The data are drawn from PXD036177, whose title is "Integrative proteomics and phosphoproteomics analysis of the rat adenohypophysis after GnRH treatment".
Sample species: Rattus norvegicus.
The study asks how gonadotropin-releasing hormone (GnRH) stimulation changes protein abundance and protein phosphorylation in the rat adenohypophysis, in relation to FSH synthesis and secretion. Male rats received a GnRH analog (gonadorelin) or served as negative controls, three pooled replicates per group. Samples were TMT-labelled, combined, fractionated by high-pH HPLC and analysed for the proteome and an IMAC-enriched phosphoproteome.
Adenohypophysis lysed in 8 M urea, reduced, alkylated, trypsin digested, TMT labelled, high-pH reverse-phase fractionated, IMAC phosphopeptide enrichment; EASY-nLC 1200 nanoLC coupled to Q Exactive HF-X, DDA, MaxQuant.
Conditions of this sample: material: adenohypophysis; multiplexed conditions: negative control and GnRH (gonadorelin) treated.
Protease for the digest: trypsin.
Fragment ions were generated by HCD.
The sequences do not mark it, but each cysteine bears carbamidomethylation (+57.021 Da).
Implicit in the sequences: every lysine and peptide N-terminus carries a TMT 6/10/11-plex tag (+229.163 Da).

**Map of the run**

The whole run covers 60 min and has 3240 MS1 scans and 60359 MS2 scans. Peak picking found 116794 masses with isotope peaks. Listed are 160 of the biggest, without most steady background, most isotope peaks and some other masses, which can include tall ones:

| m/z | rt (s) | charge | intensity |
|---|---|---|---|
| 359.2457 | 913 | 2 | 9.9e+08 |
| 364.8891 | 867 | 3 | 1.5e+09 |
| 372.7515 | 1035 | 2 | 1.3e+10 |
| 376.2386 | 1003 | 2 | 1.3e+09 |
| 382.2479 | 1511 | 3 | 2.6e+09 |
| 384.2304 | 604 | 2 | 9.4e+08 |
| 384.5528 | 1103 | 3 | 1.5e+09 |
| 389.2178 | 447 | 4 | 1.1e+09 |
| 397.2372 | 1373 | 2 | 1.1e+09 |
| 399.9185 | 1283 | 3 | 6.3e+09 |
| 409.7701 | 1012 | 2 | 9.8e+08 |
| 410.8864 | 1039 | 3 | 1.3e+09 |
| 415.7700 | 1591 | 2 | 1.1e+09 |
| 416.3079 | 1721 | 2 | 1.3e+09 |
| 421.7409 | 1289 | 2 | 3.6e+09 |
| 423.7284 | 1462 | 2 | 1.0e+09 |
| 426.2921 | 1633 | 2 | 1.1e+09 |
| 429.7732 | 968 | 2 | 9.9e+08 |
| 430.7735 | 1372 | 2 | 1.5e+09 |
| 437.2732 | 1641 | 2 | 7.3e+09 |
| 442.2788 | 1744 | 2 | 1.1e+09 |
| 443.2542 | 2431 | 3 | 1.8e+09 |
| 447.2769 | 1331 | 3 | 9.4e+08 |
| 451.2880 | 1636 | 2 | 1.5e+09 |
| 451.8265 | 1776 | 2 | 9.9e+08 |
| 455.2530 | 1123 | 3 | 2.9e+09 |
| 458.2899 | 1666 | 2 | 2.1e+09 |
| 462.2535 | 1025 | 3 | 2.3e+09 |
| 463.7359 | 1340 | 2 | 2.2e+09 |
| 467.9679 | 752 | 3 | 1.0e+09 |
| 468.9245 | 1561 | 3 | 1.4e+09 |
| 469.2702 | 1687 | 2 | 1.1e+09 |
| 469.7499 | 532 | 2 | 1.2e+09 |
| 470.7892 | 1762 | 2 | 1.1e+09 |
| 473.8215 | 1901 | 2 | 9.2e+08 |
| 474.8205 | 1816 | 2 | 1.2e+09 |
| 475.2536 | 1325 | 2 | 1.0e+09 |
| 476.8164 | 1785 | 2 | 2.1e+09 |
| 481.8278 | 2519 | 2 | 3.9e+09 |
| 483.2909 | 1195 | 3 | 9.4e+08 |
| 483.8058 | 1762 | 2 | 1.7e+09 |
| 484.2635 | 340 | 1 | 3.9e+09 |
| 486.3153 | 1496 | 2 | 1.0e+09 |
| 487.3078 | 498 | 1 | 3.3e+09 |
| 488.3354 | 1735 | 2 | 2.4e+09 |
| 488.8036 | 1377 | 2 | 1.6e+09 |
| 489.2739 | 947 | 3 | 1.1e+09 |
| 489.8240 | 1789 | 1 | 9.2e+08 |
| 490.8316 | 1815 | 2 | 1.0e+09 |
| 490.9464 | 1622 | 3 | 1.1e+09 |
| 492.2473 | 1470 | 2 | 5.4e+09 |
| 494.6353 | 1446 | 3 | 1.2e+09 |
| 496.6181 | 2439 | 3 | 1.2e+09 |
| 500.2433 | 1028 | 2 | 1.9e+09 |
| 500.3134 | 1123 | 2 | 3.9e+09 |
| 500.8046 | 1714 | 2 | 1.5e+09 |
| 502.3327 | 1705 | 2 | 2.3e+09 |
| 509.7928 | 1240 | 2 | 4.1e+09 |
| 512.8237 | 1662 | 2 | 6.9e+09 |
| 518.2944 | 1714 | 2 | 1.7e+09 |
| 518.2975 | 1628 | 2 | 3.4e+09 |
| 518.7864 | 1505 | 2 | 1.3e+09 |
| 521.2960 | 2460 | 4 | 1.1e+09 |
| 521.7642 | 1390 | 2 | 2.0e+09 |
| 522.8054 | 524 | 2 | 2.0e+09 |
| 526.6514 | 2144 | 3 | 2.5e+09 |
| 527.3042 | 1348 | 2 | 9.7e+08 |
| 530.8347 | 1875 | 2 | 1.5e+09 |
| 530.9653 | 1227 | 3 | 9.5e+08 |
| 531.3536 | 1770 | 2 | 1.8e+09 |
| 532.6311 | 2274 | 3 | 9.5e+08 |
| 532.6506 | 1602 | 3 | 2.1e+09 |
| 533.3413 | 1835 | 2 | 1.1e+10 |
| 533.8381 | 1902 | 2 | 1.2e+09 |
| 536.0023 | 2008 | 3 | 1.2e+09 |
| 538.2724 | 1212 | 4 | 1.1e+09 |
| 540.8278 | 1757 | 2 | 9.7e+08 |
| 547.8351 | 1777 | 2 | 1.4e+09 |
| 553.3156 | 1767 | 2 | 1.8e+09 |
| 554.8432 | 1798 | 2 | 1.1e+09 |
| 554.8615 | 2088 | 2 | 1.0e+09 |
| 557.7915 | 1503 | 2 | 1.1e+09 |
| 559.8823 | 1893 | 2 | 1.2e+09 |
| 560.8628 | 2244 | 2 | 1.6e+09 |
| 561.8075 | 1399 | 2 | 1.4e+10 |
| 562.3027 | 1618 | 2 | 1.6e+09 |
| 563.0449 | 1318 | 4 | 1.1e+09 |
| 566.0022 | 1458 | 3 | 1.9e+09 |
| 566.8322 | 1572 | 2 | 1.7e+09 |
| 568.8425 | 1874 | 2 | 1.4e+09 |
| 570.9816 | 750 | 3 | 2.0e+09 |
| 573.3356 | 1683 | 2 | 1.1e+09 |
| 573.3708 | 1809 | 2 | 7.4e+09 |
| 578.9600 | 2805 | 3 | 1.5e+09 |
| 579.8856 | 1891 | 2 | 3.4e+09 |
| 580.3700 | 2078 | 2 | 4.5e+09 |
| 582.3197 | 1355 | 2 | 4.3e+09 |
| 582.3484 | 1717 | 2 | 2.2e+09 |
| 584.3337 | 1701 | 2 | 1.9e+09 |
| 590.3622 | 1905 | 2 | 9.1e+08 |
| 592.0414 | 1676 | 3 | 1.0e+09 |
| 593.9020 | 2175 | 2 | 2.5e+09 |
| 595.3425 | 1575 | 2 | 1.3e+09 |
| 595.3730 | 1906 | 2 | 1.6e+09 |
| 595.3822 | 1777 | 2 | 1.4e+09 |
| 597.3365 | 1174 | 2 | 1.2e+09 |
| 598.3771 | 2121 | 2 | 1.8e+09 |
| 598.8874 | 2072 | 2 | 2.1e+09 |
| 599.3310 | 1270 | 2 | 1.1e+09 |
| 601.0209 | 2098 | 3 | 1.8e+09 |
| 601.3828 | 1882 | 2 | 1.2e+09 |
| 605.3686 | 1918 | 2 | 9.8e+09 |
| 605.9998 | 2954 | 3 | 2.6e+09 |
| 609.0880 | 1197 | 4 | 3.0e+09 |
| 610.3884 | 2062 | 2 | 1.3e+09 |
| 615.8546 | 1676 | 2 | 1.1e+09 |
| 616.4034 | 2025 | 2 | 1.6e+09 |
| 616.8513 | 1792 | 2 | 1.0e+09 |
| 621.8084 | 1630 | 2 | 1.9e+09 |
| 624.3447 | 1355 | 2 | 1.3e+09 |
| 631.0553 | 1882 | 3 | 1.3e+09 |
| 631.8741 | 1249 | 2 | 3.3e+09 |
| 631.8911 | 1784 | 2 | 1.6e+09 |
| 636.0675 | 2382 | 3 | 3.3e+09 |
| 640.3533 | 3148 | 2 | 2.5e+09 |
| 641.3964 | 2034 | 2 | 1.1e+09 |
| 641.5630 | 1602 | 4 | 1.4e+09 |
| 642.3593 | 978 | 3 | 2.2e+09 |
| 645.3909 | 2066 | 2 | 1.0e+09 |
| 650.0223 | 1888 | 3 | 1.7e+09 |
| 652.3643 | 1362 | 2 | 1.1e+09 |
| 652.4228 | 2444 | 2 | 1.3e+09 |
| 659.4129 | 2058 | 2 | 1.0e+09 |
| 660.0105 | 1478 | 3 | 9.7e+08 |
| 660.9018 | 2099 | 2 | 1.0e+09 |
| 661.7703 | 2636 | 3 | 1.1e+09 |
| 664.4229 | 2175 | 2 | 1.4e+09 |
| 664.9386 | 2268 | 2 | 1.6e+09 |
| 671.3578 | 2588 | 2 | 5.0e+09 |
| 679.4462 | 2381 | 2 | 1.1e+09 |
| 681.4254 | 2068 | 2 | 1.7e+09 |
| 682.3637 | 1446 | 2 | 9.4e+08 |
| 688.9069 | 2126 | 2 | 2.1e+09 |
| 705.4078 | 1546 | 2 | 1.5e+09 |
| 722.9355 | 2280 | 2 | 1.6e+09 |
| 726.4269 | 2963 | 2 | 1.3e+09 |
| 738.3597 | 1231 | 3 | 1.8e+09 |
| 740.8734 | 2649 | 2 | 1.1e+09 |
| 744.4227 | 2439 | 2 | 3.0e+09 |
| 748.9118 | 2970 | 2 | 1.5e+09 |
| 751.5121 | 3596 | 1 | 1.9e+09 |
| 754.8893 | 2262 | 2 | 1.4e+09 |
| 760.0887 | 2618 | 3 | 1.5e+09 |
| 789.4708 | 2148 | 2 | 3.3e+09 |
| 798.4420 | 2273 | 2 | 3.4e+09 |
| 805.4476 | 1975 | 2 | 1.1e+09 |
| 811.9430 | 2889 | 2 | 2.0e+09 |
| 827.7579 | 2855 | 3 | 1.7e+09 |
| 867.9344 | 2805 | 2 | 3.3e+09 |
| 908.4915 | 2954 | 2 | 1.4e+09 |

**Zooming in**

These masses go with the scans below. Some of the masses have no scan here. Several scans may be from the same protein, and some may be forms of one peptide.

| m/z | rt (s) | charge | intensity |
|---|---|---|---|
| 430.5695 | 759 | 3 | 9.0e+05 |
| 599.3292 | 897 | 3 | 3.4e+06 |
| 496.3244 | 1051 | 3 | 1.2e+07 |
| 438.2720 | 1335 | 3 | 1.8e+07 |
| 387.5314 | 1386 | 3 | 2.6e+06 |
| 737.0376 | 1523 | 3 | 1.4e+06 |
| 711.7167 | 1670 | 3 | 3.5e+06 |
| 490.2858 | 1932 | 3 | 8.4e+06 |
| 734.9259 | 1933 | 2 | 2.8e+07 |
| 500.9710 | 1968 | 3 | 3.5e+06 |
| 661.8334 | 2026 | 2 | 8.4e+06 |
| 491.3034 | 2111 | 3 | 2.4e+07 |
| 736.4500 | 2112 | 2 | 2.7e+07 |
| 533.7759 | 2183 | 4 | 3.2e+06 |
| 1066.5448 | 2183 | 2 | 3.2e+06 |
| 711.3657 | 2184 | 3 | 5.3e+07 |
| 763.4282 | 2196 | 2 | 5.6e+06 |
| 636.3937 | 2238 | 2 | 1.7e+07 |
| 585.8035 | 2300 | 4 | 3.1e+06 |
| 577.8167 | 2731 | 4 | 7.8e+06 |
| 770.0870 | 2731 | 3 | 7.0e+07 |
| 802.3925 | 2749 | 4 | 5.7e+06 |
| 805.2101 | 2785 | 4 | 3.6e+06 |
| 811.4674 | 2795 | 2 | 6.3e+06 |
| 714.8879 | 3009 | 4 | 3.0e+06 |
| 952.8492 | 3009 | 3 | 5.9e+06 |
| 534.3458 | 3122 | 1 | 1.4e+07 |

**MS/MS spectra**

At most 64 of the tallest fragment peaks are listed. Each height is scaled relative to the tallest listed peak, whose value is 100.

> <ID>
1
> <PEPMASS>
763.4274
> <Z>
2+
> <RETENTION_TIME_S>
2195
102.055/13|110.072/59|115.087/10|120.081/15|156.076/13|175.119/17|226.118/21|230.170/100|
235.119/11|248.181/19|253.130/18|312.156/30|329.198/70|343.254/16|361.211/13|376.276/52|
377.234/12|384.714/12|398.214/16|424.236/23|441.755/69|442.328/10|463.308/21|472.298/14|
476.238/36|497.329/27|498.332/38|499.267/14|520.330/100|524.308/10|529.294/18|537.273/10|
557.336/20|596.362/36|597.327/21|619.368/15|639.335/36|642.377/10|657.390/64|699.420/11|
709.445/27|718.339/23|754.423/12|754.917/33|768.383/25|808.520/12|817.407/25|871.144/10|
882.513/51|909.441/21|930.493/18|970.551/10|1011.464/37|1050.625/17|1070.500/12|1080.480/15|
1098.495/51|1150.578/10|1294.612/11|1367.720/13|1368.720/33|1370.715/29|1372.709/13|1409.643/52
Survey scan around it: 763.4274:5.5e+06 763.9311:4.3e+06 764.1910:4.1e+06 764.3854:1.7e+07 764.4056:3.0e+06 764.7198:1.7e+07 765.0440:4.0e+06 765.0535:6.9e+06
Call: MDNQVLGYK, probability 99%
From: Dematin actin binding protein (Dmtn, A0A8I6AT61)
Annotation: [(376.276, "y_1"), (596.362, "y_3"), (709.445, "y_4"), (808.520, "y_5"), (1050.625, "y_7"), (361.211, "b_1"), (476.238, "b_2"), (718.339, "b_4"), (817.407, "b_5"), (930.493, "b_6"), (1150.578, "b_8"), (754.423, "parent-H2O²⁺"), (754.917, "parent-NH3²⁺"), (230.170, "intact tag")]
Probable co-eluting peptide: FFDENESPVDPQHGSK (3+, m/z 764.38): y_2 463.308, y_3 520.330, b_2 524.308, b_3 639.335, y_4 657.390, b_4 768.383, b_6 1011.464, b_7 1098.495, b_9 1294.612, b_10 1409.643

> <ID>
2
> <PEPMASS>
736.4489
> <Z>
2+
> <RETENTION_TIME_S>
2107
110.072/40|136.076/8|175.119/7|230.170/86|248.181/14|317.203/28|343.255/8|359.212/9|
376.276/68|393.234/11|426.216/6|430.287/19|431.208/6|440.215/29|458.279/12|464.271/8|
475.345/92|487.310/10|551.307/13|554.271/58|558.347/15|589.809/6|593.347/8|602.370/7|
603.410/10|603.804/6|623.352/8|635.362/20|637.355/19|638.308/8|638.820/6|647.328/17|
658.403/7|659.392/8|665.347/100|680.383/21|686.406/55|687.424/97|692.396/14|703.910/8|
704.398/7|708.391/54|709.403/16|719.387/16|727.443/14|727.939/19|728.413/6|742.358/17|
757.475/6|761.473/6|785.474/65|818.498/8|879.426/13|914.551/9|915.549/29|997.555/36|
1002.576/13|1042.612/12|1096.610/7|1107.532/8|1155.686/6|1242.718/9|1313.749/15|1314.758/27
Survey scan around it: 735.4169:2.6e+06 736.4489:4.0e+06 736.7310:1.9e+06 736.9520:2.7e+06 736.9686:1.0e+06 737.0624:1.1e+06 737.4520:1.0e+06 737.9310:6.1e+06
Call: SLGAQVPDVK, probability 99%
From: Dolichyl-diphosphooligosaccharide--protein glycosyltransferase subunit 2 (Rpn2, P25235)
Annotation: [(376.276, "y_1"), (475.345, "y_2"), (687.424, "y_4"), (914.551, "y_6"), (1042.612, "y_8"), (1155.686, "y_9"), (317.203, "b_1"), (430.287, "b_2"), (487.310, "b_3"), (558.347, "b_4"), (686.406, "b_5"), (785.474, "b_6"), (997.555, "b_8"), (757.475, "a_6"), (727.443, "parent-H2O²⁺"), (727.939, "parent-NH3²⁺"), (440.215, "int. QVPD"), (230.170, "intact tag")]

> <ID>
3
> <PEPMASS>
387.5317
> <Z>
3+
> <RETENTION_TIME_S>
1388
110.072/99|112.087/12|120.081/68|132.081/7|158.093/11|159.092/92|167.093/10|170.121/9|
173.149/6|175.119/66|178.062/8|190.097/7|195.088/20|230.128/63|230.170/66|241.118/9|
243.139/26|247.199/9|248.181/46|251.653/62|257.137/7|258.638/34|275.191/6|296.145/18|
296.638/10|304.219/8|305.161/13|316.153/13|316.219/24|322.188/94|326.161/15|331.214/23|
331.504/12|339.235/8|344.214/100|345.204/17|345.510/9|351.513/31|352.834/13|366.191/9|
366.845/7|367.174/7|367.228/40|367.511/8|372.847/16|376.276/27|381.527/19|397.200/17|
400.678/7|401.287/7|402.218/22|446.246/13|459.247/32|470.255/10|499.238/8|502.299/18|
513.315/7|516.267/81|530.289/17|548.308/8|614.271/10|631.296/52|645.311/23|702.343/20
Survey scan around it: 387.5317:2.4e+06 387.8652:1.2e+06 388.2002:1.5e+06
Call: DNWGHFR, probability 99%
From: Tyrosyl-DNA phosphodiesterase 1 (Tdp1, Q4G056)
Annotation: [(175.119, "y_1"), (322.188, "y_2"), (230.128, "y_3²⁺"), (516.267, "y_4"), (258.638, "y_4²⁺"), (345.204, "b_1"), (459.247, "b_2"), (645.311, "b_3"), (702.343, "b_4"), (158.093, "y_1-NH3"), (305.161, "y_2-NH3"), (499.238, "y_4-NH3"), (381.527, "parent-H2O³⁺"), (167.093, "int. GH-CO"), (195.088, "int. GH"), (110.072, "Imm-H"), (112.087, "Imm-R-NH3"), (120.081, "Imm-F"), (159.092, "Imm-W"), (230.170, "intact tag")]

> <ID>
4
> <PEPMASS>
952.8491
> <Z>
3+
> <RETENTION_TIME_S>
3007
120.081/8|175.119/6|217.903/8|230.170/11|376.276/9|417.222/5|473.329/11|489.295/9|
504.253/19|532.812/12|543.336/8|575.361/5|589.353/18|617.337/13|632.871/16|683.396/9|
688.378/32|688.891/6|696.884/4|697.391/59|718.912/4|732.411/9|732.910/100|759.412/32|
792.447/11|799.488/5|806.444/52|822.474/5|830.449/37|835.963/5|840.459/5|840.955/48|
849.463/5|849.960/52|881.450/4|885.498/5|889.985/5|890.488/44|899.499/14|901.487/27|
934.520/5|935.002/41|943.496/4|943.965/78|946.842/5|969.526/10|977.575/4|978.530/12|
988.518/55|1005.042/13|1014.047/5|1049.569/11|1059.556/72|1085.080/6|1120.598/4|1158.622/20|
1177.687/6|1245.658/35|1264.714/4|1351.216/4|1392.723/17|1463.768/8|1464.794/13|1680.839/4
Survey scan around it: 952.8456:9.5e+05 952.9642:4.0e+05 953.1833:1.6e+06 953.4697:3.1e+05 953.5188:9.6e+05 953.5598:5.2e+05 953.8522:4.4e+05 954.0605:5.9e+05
Call: KNFESLSEAFSVASAAAALSQNR, probability 99%
From: Dolichyl-diphosphooligosaccharide--protein glycosyltransferase subunit 2 (Rpn2, P25235)
Annotation: [(175.119, "y_1"), (417.222, "y_3"), (504.253, "y_4"), (617.337, "y_5"), (688.378, "y_6"), (759.412, "y_7"), (830.449, "y_8"), (901.487, "y_9"), (988.518, "y_10"), (1059.556, "y_11"), (1158.622, "y_12"), (1245.658, "y_13"), (1392.723, "y_14"), (1463.768, "y_15"), (977.575, "b_4"), (489.295, "b_4²⁺"), (532.812, "b_5²⁺"), (589.353, "b_6²⁺"), (632.871, "b_7²⁺"), (697.391, "b_8²⁺"), (732.910, "b_9²⁺"), (806.444, "b_10²⁺"), (849.960, "b_11²⁺"), (899.499, "b_12²⁺"), (978.530, "b_14²⁺"), (1014.047, "b_15²⁺"), (1049.569, "b_16²⁺"), (1085.080, "b_17²⁺"), (1120.598, "b_18²⁺"), (840.955, "b_11-H2O²⁺"), (890.488, "b_12-H2O²⁺"), (969.526, "b_14-H2O²⁺"), (1005.042, "b_15-H2O²⁺"), (946.842, "parent-H2O³⁺"), (120.081, "Imm-F"), (230.170, "intact tag")]

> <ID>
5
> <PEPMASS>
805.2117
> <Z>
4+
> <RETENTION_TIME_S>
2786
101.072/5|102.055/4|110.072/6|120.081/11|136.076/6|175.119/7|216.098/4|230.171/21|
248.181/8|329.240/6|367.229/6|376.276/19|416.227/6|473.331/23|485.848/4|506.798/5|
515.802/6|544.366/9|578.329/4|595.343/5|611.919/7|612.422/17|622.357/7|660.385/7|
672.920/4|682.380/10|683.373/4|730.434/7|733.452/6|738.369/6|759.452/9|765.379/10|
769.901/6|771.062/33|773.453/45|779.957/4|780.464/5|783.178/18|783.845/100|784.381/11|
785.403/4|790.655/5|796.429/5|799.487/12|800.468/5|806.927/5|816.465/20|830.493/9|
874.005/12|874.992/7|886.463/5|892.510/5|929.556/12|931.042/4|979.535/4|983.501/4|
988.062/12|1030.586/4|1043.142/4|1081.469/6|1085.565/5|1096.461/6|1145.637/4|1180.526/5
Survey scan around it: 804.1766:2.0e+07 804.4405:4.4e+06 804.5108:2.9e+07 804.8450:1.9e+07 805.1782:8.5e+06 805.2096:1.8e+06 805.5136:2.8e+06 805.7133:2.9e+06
Call: ISTEVGITNVDLSTVDKDQSIAPK, probability 99%
From: Dolichyl-diphosphooligosaccharide--protein glycosyltransferase subunit 2 (Rpn2, P25235)
Annotation: [(376.276, "y_1"), (473.331, "y_2"), (544.366, "y_3"), (672.920, "y_8²⁺"), (730.434, "y_9²⁺"), (779.957, "y_10²⁺"), (830.493, "y_11²⁺"), (874.005, "y_12²⁺"), (988.062, "y_14²⁺"), (660.385, "b_4"), (759.452, "b_5"), (816.465, "b_6"), (929.556, "b_7"), (1030.586, "b_8"), (979.535, "y_14-NH3²⁺"), (101.072, "Imm-Q"), (102.055, "Imm-E"), (230.171, "intact tag"), (780.464, "y_10²⁺ isotope")]

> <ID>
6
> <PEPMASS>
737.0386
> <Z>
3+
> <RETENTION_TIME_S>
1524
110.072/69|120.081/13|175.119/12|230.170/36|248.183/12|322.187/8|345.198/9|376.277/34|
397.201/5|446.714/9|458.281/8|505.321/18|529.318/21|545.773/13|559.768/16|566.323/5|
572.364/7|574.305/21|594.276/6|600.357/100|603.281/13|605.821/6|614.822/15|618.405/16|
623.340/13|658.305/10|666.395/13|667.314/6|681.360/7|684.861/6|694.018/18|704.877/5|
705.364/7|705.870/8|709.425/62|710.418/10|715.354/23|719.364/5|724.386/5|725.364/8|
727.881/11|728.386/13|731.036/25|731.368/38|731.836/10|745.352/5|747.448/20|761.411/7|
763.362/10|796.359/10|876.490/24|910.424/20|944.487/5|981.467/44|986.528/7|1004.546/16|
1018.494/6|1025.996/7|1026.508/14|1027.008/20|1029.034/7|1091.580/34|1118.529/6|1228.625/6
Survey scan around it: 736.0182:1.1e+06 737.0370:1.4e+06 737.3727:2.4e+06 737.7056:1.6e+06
Call: GTNCTFAHSQEELEK, probability 99%
From: RING-type E3 ubiquitin transferase (Rc3h2, A6JET0)
Annotation: [(376.277, "y_1"), (505.321, "y_2"), (618.405, "y_3"), (747.448, "y_4"), (876.490, "y_5"), (1004.546, "y_6"), (1091.580, "y_7"), (614.822, "y_8²⁺"), (763.362, "b_5"), (910.424, "b_6"), (981.467, "b_7"), (1118.529, "b_8"), (559.768, "b_8²⁺"), (603.281, "b_9²⁺"), (667.314, "b_10²⁺"), (731.836, "b_11²⁺"), (796.359, "b_12²⁺"), (986.528, "y_6-H2O"), (605.821, "y_8-H2O²⁺"), (745.352, "b_5-H2O"), (594.276, "b_9-H2O²⁺"), (658.305, "b_10-H2O²⁺"), (731.036, "parent-H2O³⁺"), (731.368, "parent-NH3³⁺"), (110.072, "Imm-H"), (120.081, "Imm-F"), (230.170, "intact tag")]

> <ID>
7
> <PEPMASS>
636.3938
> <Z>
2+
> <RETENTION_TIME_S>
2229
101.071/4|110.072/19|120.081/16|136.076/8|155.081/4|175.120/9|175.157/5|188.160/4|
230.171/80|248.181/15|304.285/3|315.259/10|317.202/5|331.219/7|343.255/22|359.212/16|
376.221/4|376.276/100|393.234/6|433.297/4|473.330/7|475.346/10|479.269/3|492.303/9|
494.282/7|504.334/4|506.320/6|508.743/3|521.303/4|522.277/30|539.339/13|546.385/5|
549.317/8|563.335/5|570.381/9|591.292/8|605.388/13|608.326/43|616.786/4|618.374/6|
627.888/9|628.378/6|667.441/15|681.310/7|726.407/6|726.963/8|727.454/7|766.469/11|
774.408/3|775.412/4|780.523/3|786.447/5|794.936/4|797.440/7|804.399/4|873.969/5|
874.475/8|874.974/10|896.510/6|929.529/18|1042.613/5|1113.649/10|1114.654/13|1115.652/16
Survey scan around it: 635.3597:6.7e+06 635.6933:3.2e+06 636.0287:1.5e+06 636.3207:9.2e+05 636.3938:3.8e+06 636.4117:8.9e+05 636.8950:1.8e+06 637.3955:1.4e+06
Call: IYGYAVK, probability 98%
From: Methyltransferase like 7A, isoform CRA_a (Mettl7a, A6KCI6)
Annotation: [(376.276, "y_1"), (475.346, "y_2"), (546.385, "y_3"), (766.469, "y_5"), (929.529, "y_6"), (343.255, "b_1"), (506.320, "b_2"), (563.335, "b_3"), (726.407, "b_4"), (797.440, "b_5"), (896.510, "b_6"), (315.259, "a_1"), (627.888, "parent-NH3²⁺"), (136.076, "Imm-Y"), (230.171, "intact tag")]

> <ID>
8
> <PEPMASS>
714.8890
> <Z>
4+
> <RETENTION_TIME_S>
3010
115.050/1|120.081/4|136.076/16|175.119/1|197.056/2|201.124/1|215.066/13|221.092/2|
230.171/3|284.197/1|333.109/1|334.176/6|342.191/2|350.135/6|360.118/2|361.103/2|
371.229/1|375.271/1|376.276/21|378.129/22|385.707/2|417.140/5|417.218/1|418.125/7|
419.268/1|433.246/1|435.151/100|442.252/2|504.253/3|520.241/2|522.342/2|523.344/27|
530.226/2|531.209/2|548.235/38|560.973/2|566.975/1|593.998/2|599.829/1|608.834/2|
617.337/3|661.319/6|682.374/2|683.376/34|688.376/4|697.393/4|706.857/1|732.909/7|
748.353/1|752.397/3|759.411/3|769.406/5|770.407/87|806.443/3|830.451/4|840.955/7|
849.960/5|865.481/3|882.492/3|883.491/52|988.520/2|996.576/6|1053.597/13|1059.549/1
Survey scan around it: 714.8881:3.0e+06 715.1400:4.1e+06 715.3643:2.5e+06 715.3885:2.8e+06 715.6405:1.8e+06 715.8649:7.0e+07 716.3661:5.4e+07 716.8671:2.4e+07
The same neutral mass as scan 4, in a different charge state and at about the same time. The peaks in common include scan 4's y_3, y_4, y_5, y_6, y_7, y_8, y_10 and y_11.
Call: KNFESLSEAFSVASAAAALSQNR, probability 99%
From: Dolichyl-diphosphooligosaccharide--protein glycosyltransferase subunit 2 (Rpn2, P25235)
Annotation: [(175.119, "y_1"), (417.218, "y_3"), (504.253, "y_4"), (617.337, "y_5"), (688.376, "y_6"), (759.411, "y_7"), (830.451, "y_8"), (988.520, "y_10"), (1059.549, "y_11"), (697.393, "b_8²⁺"), (732.909, "b_9²⁺"), (806.443, "b_10²⁺"), (849.960, "b_11²⁺"), (840.955, "b_11-H2O²⁺"), (120.081, "Imm-F"), (230.171, "intact tag")]

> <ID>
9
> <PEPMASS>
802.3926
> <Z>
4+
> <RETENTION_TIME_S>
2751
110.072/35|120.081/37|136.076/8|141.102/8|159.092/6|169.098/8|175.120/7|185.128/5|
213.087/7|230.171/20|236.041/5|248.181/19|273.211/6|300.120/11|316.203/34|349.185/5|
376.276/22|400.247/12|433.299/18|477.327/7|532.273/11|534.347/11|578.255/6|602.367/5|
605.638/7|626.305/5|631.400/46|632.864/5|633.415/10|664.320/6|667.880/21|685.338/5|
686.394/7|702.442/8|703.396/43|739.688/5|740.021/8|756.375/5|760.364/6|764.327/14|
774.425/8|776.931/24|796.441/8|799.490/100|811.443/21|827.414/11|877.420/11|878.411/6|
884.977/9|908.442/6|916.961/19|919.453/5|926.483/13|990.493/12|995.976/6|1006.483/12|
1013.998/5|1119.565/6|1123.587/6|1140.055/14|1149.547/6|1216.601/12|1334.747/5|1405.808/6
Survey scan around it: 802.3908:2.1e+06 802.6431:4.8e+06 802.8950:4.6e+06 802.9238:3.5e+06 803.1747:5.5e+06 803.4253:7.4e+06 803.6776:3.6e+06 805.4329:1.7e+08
Call: DNPEAAVHIFEGTHENPELIWNDSSR, probability 99%
From: DnaJ heat shock protein family (Hsp40) member C13 (Dnajc13, A0A8I6AFJ7)
Annotation: [(175.120, "y_1"), (349.185, "y_3"), (578.255, "y_5"), (877.420, "y_7"), (1216.601, "y_10"), (685.338, "b_4"), (756.375, "b_5"), (827.414, "b_6"), (926.483, "b_7"), (532.273, "b_8²⁺"), (626.305, "b_15³⁺"), (995.976, "b_16²⁺"), (664.320, "b_16³⁺"), (739.688, "b_18³⁺"), (110.072, "Imm-H"), (120.081, "Imm-F"), (159.092, "Imm-W"), (230.171, "intact tag"), (740.021, "b_18³⁺ isotope")]

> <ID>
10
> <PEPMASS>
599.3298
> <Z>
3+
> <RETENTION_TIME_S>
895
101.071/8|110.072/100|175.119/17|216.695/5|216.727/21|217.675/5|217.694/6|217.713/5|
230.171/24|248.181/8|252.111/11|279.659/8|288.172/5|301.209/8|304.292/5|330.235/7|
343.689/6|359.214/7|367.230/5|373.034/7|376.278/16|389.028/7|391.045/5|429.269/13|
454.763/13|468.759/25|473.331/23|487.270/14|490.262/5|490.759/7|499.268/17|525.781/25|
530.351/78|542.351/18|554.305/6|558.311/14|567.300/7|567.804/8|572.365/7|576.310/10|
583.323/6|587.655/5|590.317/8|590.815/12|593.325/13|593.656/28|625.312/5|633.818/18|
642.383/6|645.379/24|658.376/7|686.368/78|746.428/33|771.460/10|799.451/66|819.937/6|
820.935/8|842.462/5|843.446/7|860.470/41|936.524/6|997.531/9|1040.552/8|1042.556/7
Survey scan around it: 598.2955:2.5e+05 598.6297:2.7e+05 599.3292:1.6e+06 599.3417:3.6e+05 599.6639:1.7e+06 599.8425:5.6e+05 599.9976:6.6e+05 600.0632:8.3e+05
Call: EQAQIHNTDGPK, probability 99%
From: Trinucleotide repeat containing adaptor 6B (Tnrc6b, A0A0G2K6R0)
Annotation: [(376.278, "y_1"), (473.331, "y_2"), (530.351, "y_3"), (645.379, "y_4"), (746.428, "y_5"), (860.470, "y_6"), (997.531, "y_7"), (499.268, "y_7²⁺"), (359.214, "b_1"), (487.270, "b_2"), (558.311, "b_3"), (686.368, "b_4"), (799.451, "b_5"), (468.759, "b_6²⁺"), (525.781, "b_7²⁺"), (576.310, "b_8²⁺"), (633.818, "b_9²⁺"), (842.462, "y_6-H2O"), (843.446, "y_6-NH3"), (490.262, "y_7-H2O²⁺"), (490.759, "y_7-NH3²⁺"), (567.300, "b_8-H2O²⁺"), (625.312, "b_9-NH3²⁺"), (658.376, "a_4"), (771.460, "a_5"), (593.325, "parent-H2O³⁺"), (593.656, "parent-NH3³⁺"), (252.111, "int. HN"), (101.071, "Imm-Q"), (110.072, "Imm-H"), (230.171, "intact tag"), (567.804, "b_8-H2O²⁺ isotope")]

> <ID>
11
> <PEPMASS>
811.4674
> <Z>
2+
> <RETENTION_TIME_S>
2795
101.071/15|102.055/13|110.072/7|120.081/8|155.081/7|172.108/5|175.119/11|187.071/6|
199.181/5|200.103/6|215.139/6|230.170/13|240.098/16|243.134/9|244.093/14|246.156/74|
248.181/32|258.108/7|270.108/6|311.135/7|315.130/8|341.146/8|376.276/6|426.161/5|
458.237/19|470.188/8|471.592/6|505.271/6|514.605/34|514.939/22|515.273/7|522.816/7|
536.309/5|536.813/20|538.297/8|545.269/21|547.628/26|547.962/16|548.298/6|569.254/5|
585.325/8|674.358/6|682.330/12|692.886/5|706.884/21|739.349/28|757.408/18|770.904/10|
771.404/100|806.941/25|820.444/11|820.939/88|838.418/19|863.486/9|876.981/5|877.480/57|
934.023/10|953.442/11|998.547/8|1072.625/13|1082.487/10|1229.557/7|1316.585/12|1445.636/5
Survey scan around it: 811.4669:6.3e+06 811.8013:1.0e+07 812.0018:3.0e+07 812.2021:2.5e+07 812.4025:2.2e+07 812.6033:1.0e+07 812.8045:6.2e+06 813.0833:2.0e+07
Call: ELSDLVSICK, probability 65% or anything else, probability 35%
From: Inactive phospholipase C-like protein 1 (Plcl1, Q62688), if the peptide is right
Annotation: [(376.276, "y_1"), (536.309, "y_2"), (674.358, "b_4"), (102.055, "Imm-E"), (230.170, "intact tag")]

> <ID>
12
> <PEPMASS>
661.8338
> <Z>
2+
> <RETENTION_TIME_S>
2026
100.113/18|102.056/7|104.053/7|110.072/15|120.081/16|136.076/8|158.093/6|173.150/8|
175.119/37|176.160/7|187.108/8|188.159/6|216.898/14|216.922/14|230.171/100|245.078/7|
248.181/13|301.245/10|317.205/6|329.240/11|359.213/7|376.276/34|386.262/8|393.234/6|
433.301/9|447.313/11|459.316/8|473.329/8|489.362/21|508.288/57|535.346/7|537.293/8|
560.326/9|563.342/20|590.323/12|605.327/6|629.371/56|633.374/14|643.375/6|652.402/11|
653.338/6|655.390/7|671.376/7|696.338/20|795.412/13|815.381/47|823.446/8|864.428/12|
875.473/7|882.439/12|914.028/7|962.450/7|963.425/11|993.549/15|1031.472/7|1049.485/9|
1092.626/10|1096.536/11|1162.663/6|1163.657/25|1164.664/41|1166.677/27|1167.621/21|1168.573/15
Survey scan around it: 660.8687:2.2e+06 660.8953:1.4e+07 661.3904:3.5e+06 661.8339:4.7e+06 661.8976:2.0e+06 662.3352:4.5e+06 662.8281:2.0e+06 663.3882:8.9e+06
Call: SGYYDFSVR, probability 99%
From: Dolichyl-diphosphooligosaccharide--protein glycosyltransferase subunit 2 (Rpn2, P25235)
Annotation: [(175.119, "y_1"), (508.288, "y_4"), (317.205, "b_1"), (537.293, "b_3"), (815.381, "b_5"), (962.450, "b_6"), (1049.485, "b_7"), (158.093, "y_1-NH3"), (1031.472, "b_7-H2O"), (120.081, "Imm-F"), (136.076, "Imm-Y"), (230.171, "intact tag")]

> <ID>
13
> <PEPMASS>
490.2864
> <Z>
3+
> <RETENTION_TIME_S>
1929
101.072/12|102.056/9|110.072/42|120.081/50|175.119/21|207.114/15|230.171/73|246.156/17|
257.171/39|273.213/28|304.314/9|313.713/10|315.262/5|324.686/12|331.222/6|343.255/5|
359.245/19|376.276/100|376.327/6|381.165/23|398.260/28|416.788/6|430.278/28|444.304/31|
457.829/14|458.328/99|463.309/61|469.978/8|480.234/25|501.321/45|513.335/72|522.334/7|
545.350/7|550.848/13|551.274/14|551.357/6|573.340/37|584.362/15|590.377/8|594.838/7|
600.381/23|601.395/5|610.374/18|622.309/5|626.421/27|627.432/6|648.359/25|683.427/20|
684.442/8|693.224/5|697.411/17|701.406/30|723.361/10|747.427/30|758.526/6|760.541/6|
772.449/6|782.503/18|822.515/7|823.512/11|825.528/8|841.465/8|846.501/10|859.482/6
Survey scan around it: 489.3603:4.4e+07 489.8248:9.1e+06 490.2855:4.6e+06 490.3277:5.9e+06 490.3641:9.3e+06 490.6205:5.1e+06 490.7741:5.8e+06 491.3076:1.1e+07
Call: TLEQASFSK, probability 99%
From: Methyltransferase like 7A, isoform CRA_a (Mettl7a, A6KCI6)
Annotation: [(376.276, "y_1"), (463.309, "y_2"), (610.374, "y_3"), (697.411, "y_4"), (331.222, "b_1"), (444.304, "b_2"), (573.340, "b_3"), (701.406, "b_4"), (772.449, "b_5"), (859.482, "b_6"), (359.245, "y_1-NH3"), (841.465, "b_6-H2O"), (545.350, "a_3"), (101.072, "Imm-Q"), (102.056, "Imm-E"), (120.081, "Imm-F"), (230.171, "intact tag")]

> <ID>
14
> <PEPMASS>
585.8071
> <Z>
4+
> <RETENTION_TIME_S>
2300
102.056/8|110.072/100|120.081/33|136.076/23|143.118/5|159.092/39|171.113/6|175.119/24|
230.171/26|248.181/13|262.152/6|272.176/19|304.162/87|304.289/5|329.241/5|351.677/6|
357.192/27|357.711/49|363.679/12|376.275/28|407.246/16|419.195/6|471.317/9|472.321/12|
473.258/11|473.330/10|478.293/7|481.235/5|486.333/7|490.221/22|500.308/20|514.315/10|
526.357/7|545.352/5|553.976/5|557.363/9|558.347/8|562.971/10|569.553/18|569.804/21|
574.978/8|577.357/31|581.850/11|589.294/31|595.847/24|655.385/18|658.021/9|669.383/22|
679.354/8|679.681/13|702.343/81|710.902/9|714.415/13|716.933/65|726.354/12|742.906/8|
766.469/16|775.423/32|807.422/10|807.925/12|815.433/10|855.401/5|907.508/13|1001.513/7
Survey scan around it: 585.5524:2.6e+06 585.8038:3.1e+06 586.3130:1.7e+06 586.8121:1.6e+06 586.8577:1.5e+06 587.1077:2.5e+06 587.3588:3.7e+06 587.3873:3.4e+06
Call: VLRPGGAFYFM[Oxidation]EHVADER isolated at M+1, probability 90%
From: Methyltransferase like 7A, isoform CRA_a (Mettl7a, A6KCI6)
Annotation: [(175.119, "y_1"), (304.162, "y_2"), (419.195, "y_3"), (490.221, "y_4"), (589.294, "y_5"), (726.354, "y_6"), (363.679, "y_6²⁺"), (855.401, "y_7"), (329.241, "b_1"), (514.315, "b_8²⁺"), (595.847, "b_9²⁺"), (669.383, "b_10²⁺"), (742.906, "b_11²⁺"), (807.422, "b_12²⁺"), (679.354, "b_16³⁺"), (569.553, "parent-CH4SO⁴⁺"), (102.056, "Imm-E"), (110.072, "Imm-H"), (120.081, "Imm-F"), (136.076, "Imm-Y"), (230.171, "intact tag"), (569.804, "parent-CH4SO⁴⁺ isotope"), (807.925, "b_12²⁺ isotope")]

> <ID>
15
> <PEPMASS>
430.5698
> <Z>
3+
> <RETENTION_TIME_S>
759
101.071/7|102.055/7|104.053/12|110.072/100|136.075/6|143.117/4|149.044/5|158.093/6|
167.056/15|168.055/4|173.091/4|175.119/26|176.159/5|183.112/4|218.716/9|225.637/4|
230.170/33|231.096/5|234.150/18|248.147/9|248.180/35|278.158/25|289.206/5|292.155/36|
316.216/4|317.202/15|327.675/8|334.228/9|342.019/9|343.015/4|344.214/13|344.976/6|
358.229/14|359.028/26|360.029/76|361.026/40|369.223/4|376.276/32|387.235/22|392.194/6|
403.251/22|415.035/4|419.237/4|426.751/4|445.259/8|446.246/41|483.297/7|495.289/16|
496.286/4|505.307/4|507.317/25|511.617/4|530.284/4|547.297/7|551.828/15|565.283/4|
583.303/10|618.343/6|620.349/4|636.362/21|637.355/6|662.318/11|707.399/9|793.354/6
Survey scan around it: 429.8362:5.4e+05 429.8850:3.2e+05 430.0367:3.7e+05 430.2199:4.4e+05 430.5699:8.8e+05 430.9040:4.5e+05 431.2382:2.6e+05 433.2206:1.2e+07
Call: TDHAEMK, probability 95%
From: Solute carrier organic anion transporter family member 1A4 (Slco1a4, O35913)
Annotation: [(376.276, "y_1"), (507.317, "y_2"), (636.362, "y_3"), (707.399, "y_4"), (446.246, "b_2"), (583.303, "b_3"), (292.155, "b_3²⁺"), (327.675, "b_4²⁺"), (392.194, "b_5²⁺"), (618.343, "y_3-H2O"), (565.283, "b_3-H2O"), (102.055, "Imm-E"), (104.053, "Imm-M"), (110.072, "Imm-H"), (230.170, "intact tag")]

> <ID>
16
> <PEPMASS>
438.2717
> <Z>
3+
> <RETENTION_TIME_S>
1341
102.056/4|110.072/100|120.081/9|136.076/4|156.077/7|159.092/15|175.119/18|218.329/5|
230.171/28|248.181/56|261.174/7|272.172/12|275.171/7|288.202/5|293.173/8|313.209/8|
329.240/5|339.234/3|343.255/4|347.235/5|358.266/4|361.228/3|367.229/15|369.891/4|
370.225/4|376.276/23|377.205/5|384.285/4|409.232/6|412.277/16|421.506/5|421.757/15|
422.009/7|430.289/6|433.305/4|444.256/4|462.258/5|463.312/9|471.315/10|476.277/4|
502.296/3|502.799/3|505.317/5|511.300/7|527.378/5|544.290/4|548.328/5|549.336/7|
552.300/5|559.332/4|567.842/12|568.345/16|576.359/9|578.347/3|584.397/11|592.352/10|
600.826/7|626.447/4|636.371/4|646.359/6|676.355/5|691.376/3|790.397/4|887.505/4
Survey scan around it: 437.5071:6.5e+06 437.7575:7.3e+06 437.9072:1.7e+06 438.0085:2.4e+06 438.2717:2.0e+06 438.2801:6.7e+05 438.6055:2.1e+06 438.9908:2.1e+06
Call: IQLHESK, probability 99%
From: Glycogen debranching enzyme (Agl, A6HVA9)
Annotation: [(376.276, "y_1"), (463.312, "y_2"), (592.352, "y_3"), (421.757, "y_5²⁺"), (343.255, "b_1"), (471.315, "b_2"), (584.397, "b_3"), (361.228, "b_4²⁺"), (358.266, "y_1-H2O"), (102.056, "Imm-E"), (110.072, "Imm-H"), (230.171, "intact tag")]

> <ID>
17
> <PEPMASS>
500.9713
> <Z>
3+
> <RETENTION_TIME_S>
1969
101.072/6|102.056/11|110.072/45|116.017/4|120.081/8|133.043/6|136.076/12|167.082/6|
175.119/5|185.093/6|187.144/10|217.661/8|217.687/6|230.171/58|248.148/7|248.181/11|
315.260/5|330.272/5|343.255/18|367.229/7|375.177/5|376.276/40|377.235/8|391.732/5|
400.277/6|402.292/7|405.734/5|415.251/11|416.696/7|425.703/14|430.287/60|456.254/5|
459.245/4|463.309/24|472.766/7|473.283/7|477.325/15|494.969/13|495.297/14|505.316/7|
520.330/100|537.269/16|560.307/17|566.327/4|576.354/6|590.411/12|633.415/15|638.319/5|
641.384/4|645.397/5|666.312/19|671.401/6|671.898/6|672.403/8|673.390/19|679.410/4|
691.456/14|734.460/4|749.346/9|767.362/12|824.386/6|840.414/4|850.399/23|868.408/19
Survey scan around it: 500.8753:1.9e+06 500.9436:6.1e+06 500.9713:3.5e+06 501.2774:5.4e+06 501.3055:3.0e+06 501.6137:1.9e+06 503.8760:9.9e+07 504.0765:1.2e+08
Call: GICIHTLTK, probability 95%
From: F-box-like/WD repeat-containing protein TBL1XR1 (Tbl1xr1, A6IHE1)
Annotation: [(376.276, "y_1"), (477.325, "y_2"), (590.411, "y_3"), (691.456, "y_4"), (400.277, "b_2"), (560.307, "b_3"), (673.390, "b_4"), (405.734, "b_5²⁺"), (456.254, "b_6²⁺"), (645.397, "a_4"), (494.969, "parent-H2O³⁺"), (495.297, "parent-NH3³⁺"), (110.072, "Imm-H"), (133.043, "Imm-C(cam)"), (230.171, "intact tag")]

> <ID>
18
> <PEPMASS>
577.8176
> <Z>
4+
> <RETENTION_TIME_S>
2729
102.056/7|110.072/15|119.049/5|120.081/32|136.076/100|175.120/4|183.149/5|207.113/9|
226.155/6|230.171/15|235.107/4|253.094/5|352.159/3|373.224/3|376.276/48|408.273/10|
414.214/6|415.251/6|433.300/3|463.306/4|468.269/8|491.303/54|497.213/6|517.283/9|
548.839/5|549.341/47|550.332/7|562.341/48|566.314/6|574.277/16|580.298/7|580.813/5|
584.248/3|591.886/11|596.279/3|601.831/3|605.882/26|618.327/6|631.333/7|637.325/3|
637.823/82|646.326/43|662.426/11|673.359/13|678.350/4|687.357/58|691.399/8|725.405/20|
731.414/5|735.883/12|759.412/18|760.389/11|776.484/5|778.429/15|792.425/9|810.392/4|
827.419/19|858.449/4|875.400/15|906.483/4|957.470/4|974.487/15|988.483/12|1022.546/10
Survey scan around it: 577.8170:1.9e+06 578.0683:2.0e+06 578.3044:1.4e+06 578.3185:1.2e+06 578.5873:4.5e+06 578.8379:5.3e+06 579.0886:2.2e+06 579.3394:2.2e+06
Call: GQYISPFHDVPIYADK, probability 99%
From: inorganic diphosphatase (Ppa1, Q499R7)
Annotation: [(376.276, "y_1"), (491.303, "y_2"), (562.341, "y_3"), (725.405, "y_4"), (468.269, "y_6²⁺"), (415.251, "b_2"), (691.399, "b_4"), (778.429, "b_5"), (1022.546, "b_7"), (637.823, "b_9²⁺"), (687.357, "b_10²⁺"), (735.883, "b_11²⁺"), (792.425, "b_12²⁺"), (566.314, "y_8-H2O²⁺"), (858.449, "b_6-NH3"), (678.350, "b_10-H2O²⁺"), (207.113, "int. YA-CO"), (235.107, "int. YA"), (253.094, "int. HD"), (352.159, "int. HDV"), (497.213, "int. PFHD"), (596.279, "int. PFHDV"), (110.072, "Imm-H"), (120.081, "Imm-F"), (136.076, "Imm-Y"), (230.171, "intact tag")]

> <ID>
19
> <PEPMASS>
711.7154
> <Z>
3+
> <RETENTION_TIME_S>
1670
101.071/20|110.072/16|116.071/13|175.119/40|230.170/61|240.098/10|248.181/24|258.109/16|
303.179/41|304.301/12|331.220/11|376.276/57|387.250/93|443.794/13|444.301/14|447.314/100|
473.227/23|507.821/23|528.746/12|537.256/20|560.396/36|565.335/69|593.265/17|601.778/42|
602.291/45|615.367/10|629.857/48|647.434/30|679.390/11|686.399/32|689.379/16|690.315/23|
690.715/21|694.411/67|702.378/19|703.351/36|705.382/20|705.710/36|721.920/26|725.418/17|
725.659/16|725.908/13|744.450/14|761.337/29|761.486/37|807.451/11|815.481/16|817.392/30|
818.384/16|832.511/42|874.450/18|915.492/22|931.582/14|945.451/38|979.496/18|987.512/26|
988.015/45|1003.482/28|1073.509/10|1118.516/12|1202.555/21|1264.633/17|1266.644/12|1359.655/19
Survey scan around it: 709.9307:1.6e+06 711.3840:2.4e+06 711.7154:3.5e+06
Call: NEETNQQEVANSLAK, probability 99%
From: DnaJ heat shock protein family (Hsp40) member C13 (Dnajc13, A0A8I6AFJ7)
Annotation: [(376.276, "y_1"), (447.314, "y_2"), (560.396, "y_3"), (647.434, "y_4"), (832.511, "y_6"), (931.582, "y_7"), (703.351, "b_4"), (817.392, "b_5"), (945.451, "b_6"), (1073.509, "b_7"), (1202.555, "b_8"), (744.450, "y_5-NH3"), (815.481, "y_6-NH3"), (705.710, "parent-H2O³⁺"), (101.071, "Imm-Q"), (230.170, "intact tag")]

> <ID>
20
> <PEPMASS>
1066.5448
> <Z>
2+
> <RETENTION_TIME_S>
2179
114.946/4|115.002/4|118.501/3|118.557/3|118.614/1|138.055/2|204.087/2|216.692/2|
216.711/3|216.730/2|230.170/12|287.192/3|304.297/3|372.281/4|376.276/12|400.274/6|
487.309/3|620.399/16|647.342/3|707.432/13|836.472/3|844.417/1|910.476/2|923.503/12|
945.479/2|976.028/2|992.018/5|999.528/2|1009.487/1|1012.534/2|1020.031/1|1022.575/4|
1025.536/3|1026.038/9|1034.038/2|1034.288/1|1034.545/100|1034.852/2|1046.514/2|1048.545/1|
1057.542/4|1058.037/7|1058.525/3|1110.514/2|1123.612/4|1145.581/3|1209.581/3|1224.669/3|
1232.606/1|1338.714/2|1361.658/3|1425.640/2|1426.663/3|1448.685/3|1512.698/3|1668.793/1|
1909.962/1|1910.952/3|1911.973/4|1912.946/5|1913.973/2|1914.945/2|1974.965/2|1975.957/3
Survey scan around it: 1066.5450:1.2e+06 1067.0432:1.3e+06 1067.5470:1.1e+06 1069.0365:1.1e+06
Call: GISCM[Oxidation]NTTVSESPFK, probability 99%
From: inorganic diphosphatase (Ppa1, Q499R7)
Annotation: [(376.276, "y_1"), (620.399, "y_3"), (707.432, "y_4"), (836.472, "y_5"), (923.503, "y_6"), (1022.575, "y_7"), (1123.612, "y_8"), (1224.669, "y_9"), (1338.714, "y_10"), (287.192, "b_1"), (400.274, "b_2"), (487.309, "b_3"), (647.342, "b_4"), (1110.514, "b_8"), (1209.581, "b_9"), (1512.698, "b_12"), (844.417, "b_6-CH4SO"), (1046.514, "b_8-CH4SO"), (1145.581, "b_9-CH4SO"), (1361.658, "b_11-CH4SO"), (1448.685, "b_12-CH4SO"), (372.281, "a_2"), (1034.545, "parent-CH4SO²⁺"), (1057.542, "parent-H2O²⁺"), (1058.037, "parent-NH3²⁺"), (230.170, "intact tag")]

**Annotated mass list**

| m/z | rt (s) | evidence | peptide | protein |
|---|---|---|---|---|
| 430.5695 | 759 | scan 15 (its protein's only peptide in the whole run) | TDHAEMK | Slco1a4 (rests on one peptide) |
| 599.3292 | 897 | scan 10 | EQAQIHNTDGPK | Tnrc6b |
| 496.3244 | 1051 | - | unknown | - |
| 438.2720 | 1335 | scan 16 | IQLHESK | Agl |
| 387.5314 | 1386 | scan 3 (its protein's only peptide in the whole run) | DNWGHFR | Tdp1 (rests on one peptide) |
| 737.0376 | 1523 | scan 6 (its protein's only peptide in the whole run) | GTNCTFAHSQEELEK | Rc3h2 (rests on one peptide) |
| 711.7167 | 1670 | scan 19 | NEETNQQEVANSLAK | Dnajc13 |
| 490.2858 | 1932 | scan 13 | TLEQASFSK | Mettl7a |
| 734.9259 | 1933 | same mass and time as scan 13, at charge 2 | TLEQASFSK | Mettl7a |
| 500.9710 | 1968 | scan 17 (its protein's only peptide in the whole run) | GICIHTLTK | Tbl1xr1 (rests on one peptide) |
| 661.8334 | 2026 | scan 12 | SGYYDFSVR | Rpn2 |
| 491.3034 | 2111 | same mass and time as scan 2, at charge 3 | SLGAQVPDVK | Rpn2 |
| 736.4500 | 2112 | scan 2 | SLGAQVPDVK | Rpn2 |
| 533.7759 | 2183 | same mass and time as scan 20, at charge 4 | GISCM[Oxidation]NTTVSESPFK | Ppa1 |
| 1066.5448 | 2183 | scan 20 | GISCM[Oxidation]NTTVSESPFK | Ppa1 |
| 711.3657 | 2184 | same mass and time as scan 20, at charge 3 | GISCM[Oxidation]NTTVSESPFK | Ppa1 |
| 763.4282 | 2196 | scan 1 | MDNQVLGYK | Dmtn |
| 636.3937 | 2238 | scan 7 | IYGYAVK | Mettl7a |
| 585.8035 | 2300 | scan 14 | VLRPGGAFYFM[Oxidation]EHVADER isolated at M+1 | Mettl7a |
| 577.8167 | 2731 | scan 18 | GQYISPFHDVPIYADK | Ppa1 |
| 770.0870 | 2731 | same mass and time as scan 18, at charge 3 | GQYISPFHDVPIYADK | Ppa1 |
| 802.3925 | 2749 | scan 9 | DNPEAAVHIFEGTHENPELIWNDSSR | Dnajc13 |
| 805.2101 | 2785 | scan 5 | ISTEVGITNVDLSTVDKDQSIAPK | Rpn2 |
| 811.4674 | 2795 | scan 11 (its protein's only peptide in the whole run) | ELSDLVSICK (uncertain) | Plcl1, if the peptide is right (rests on one peptide) |
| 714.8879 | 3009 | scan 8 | KNFESLSEAFSVASAAAALSQNR | Rpn2 |
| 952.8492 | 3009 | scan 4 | KNFESLSEAFSVASAAAALSQNR | Rpn2 |
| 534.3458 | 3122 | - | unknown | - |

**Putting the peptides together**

- Scans 2, 4, 5, 8 and 12: 4 peptides of Dolichyl-diphosphooligosaccharide--protein glycosyltransferase subunit 2 (Rpn2, P25235). These scans cover residues 60-69, 244-266, 343-351 and 369-392 of its 631 residues.
- Scans 7, 13 and 14: 3 peptides of Methyltransferase like 7A, isoform CRA_a (Mettl7a, A6KCI6). These scans cover residues 112-129, 160-168 and 187-193 of its 193 residues.
- Scans 9 and 19: 2 peptides of DnaJ heat shock protein family (Hsp40) member C13 (Dnajc13, A0A8I6AFJ7). These scans cover residues 1574-1588 and 1918-1943 of its 2251 residues.
- Scans 18 and 20: 2 peptides of inorganic diphosphatase (Ppa1, Q499R7). These scans cover residues 68-83 and 281-295 of its 331 residues.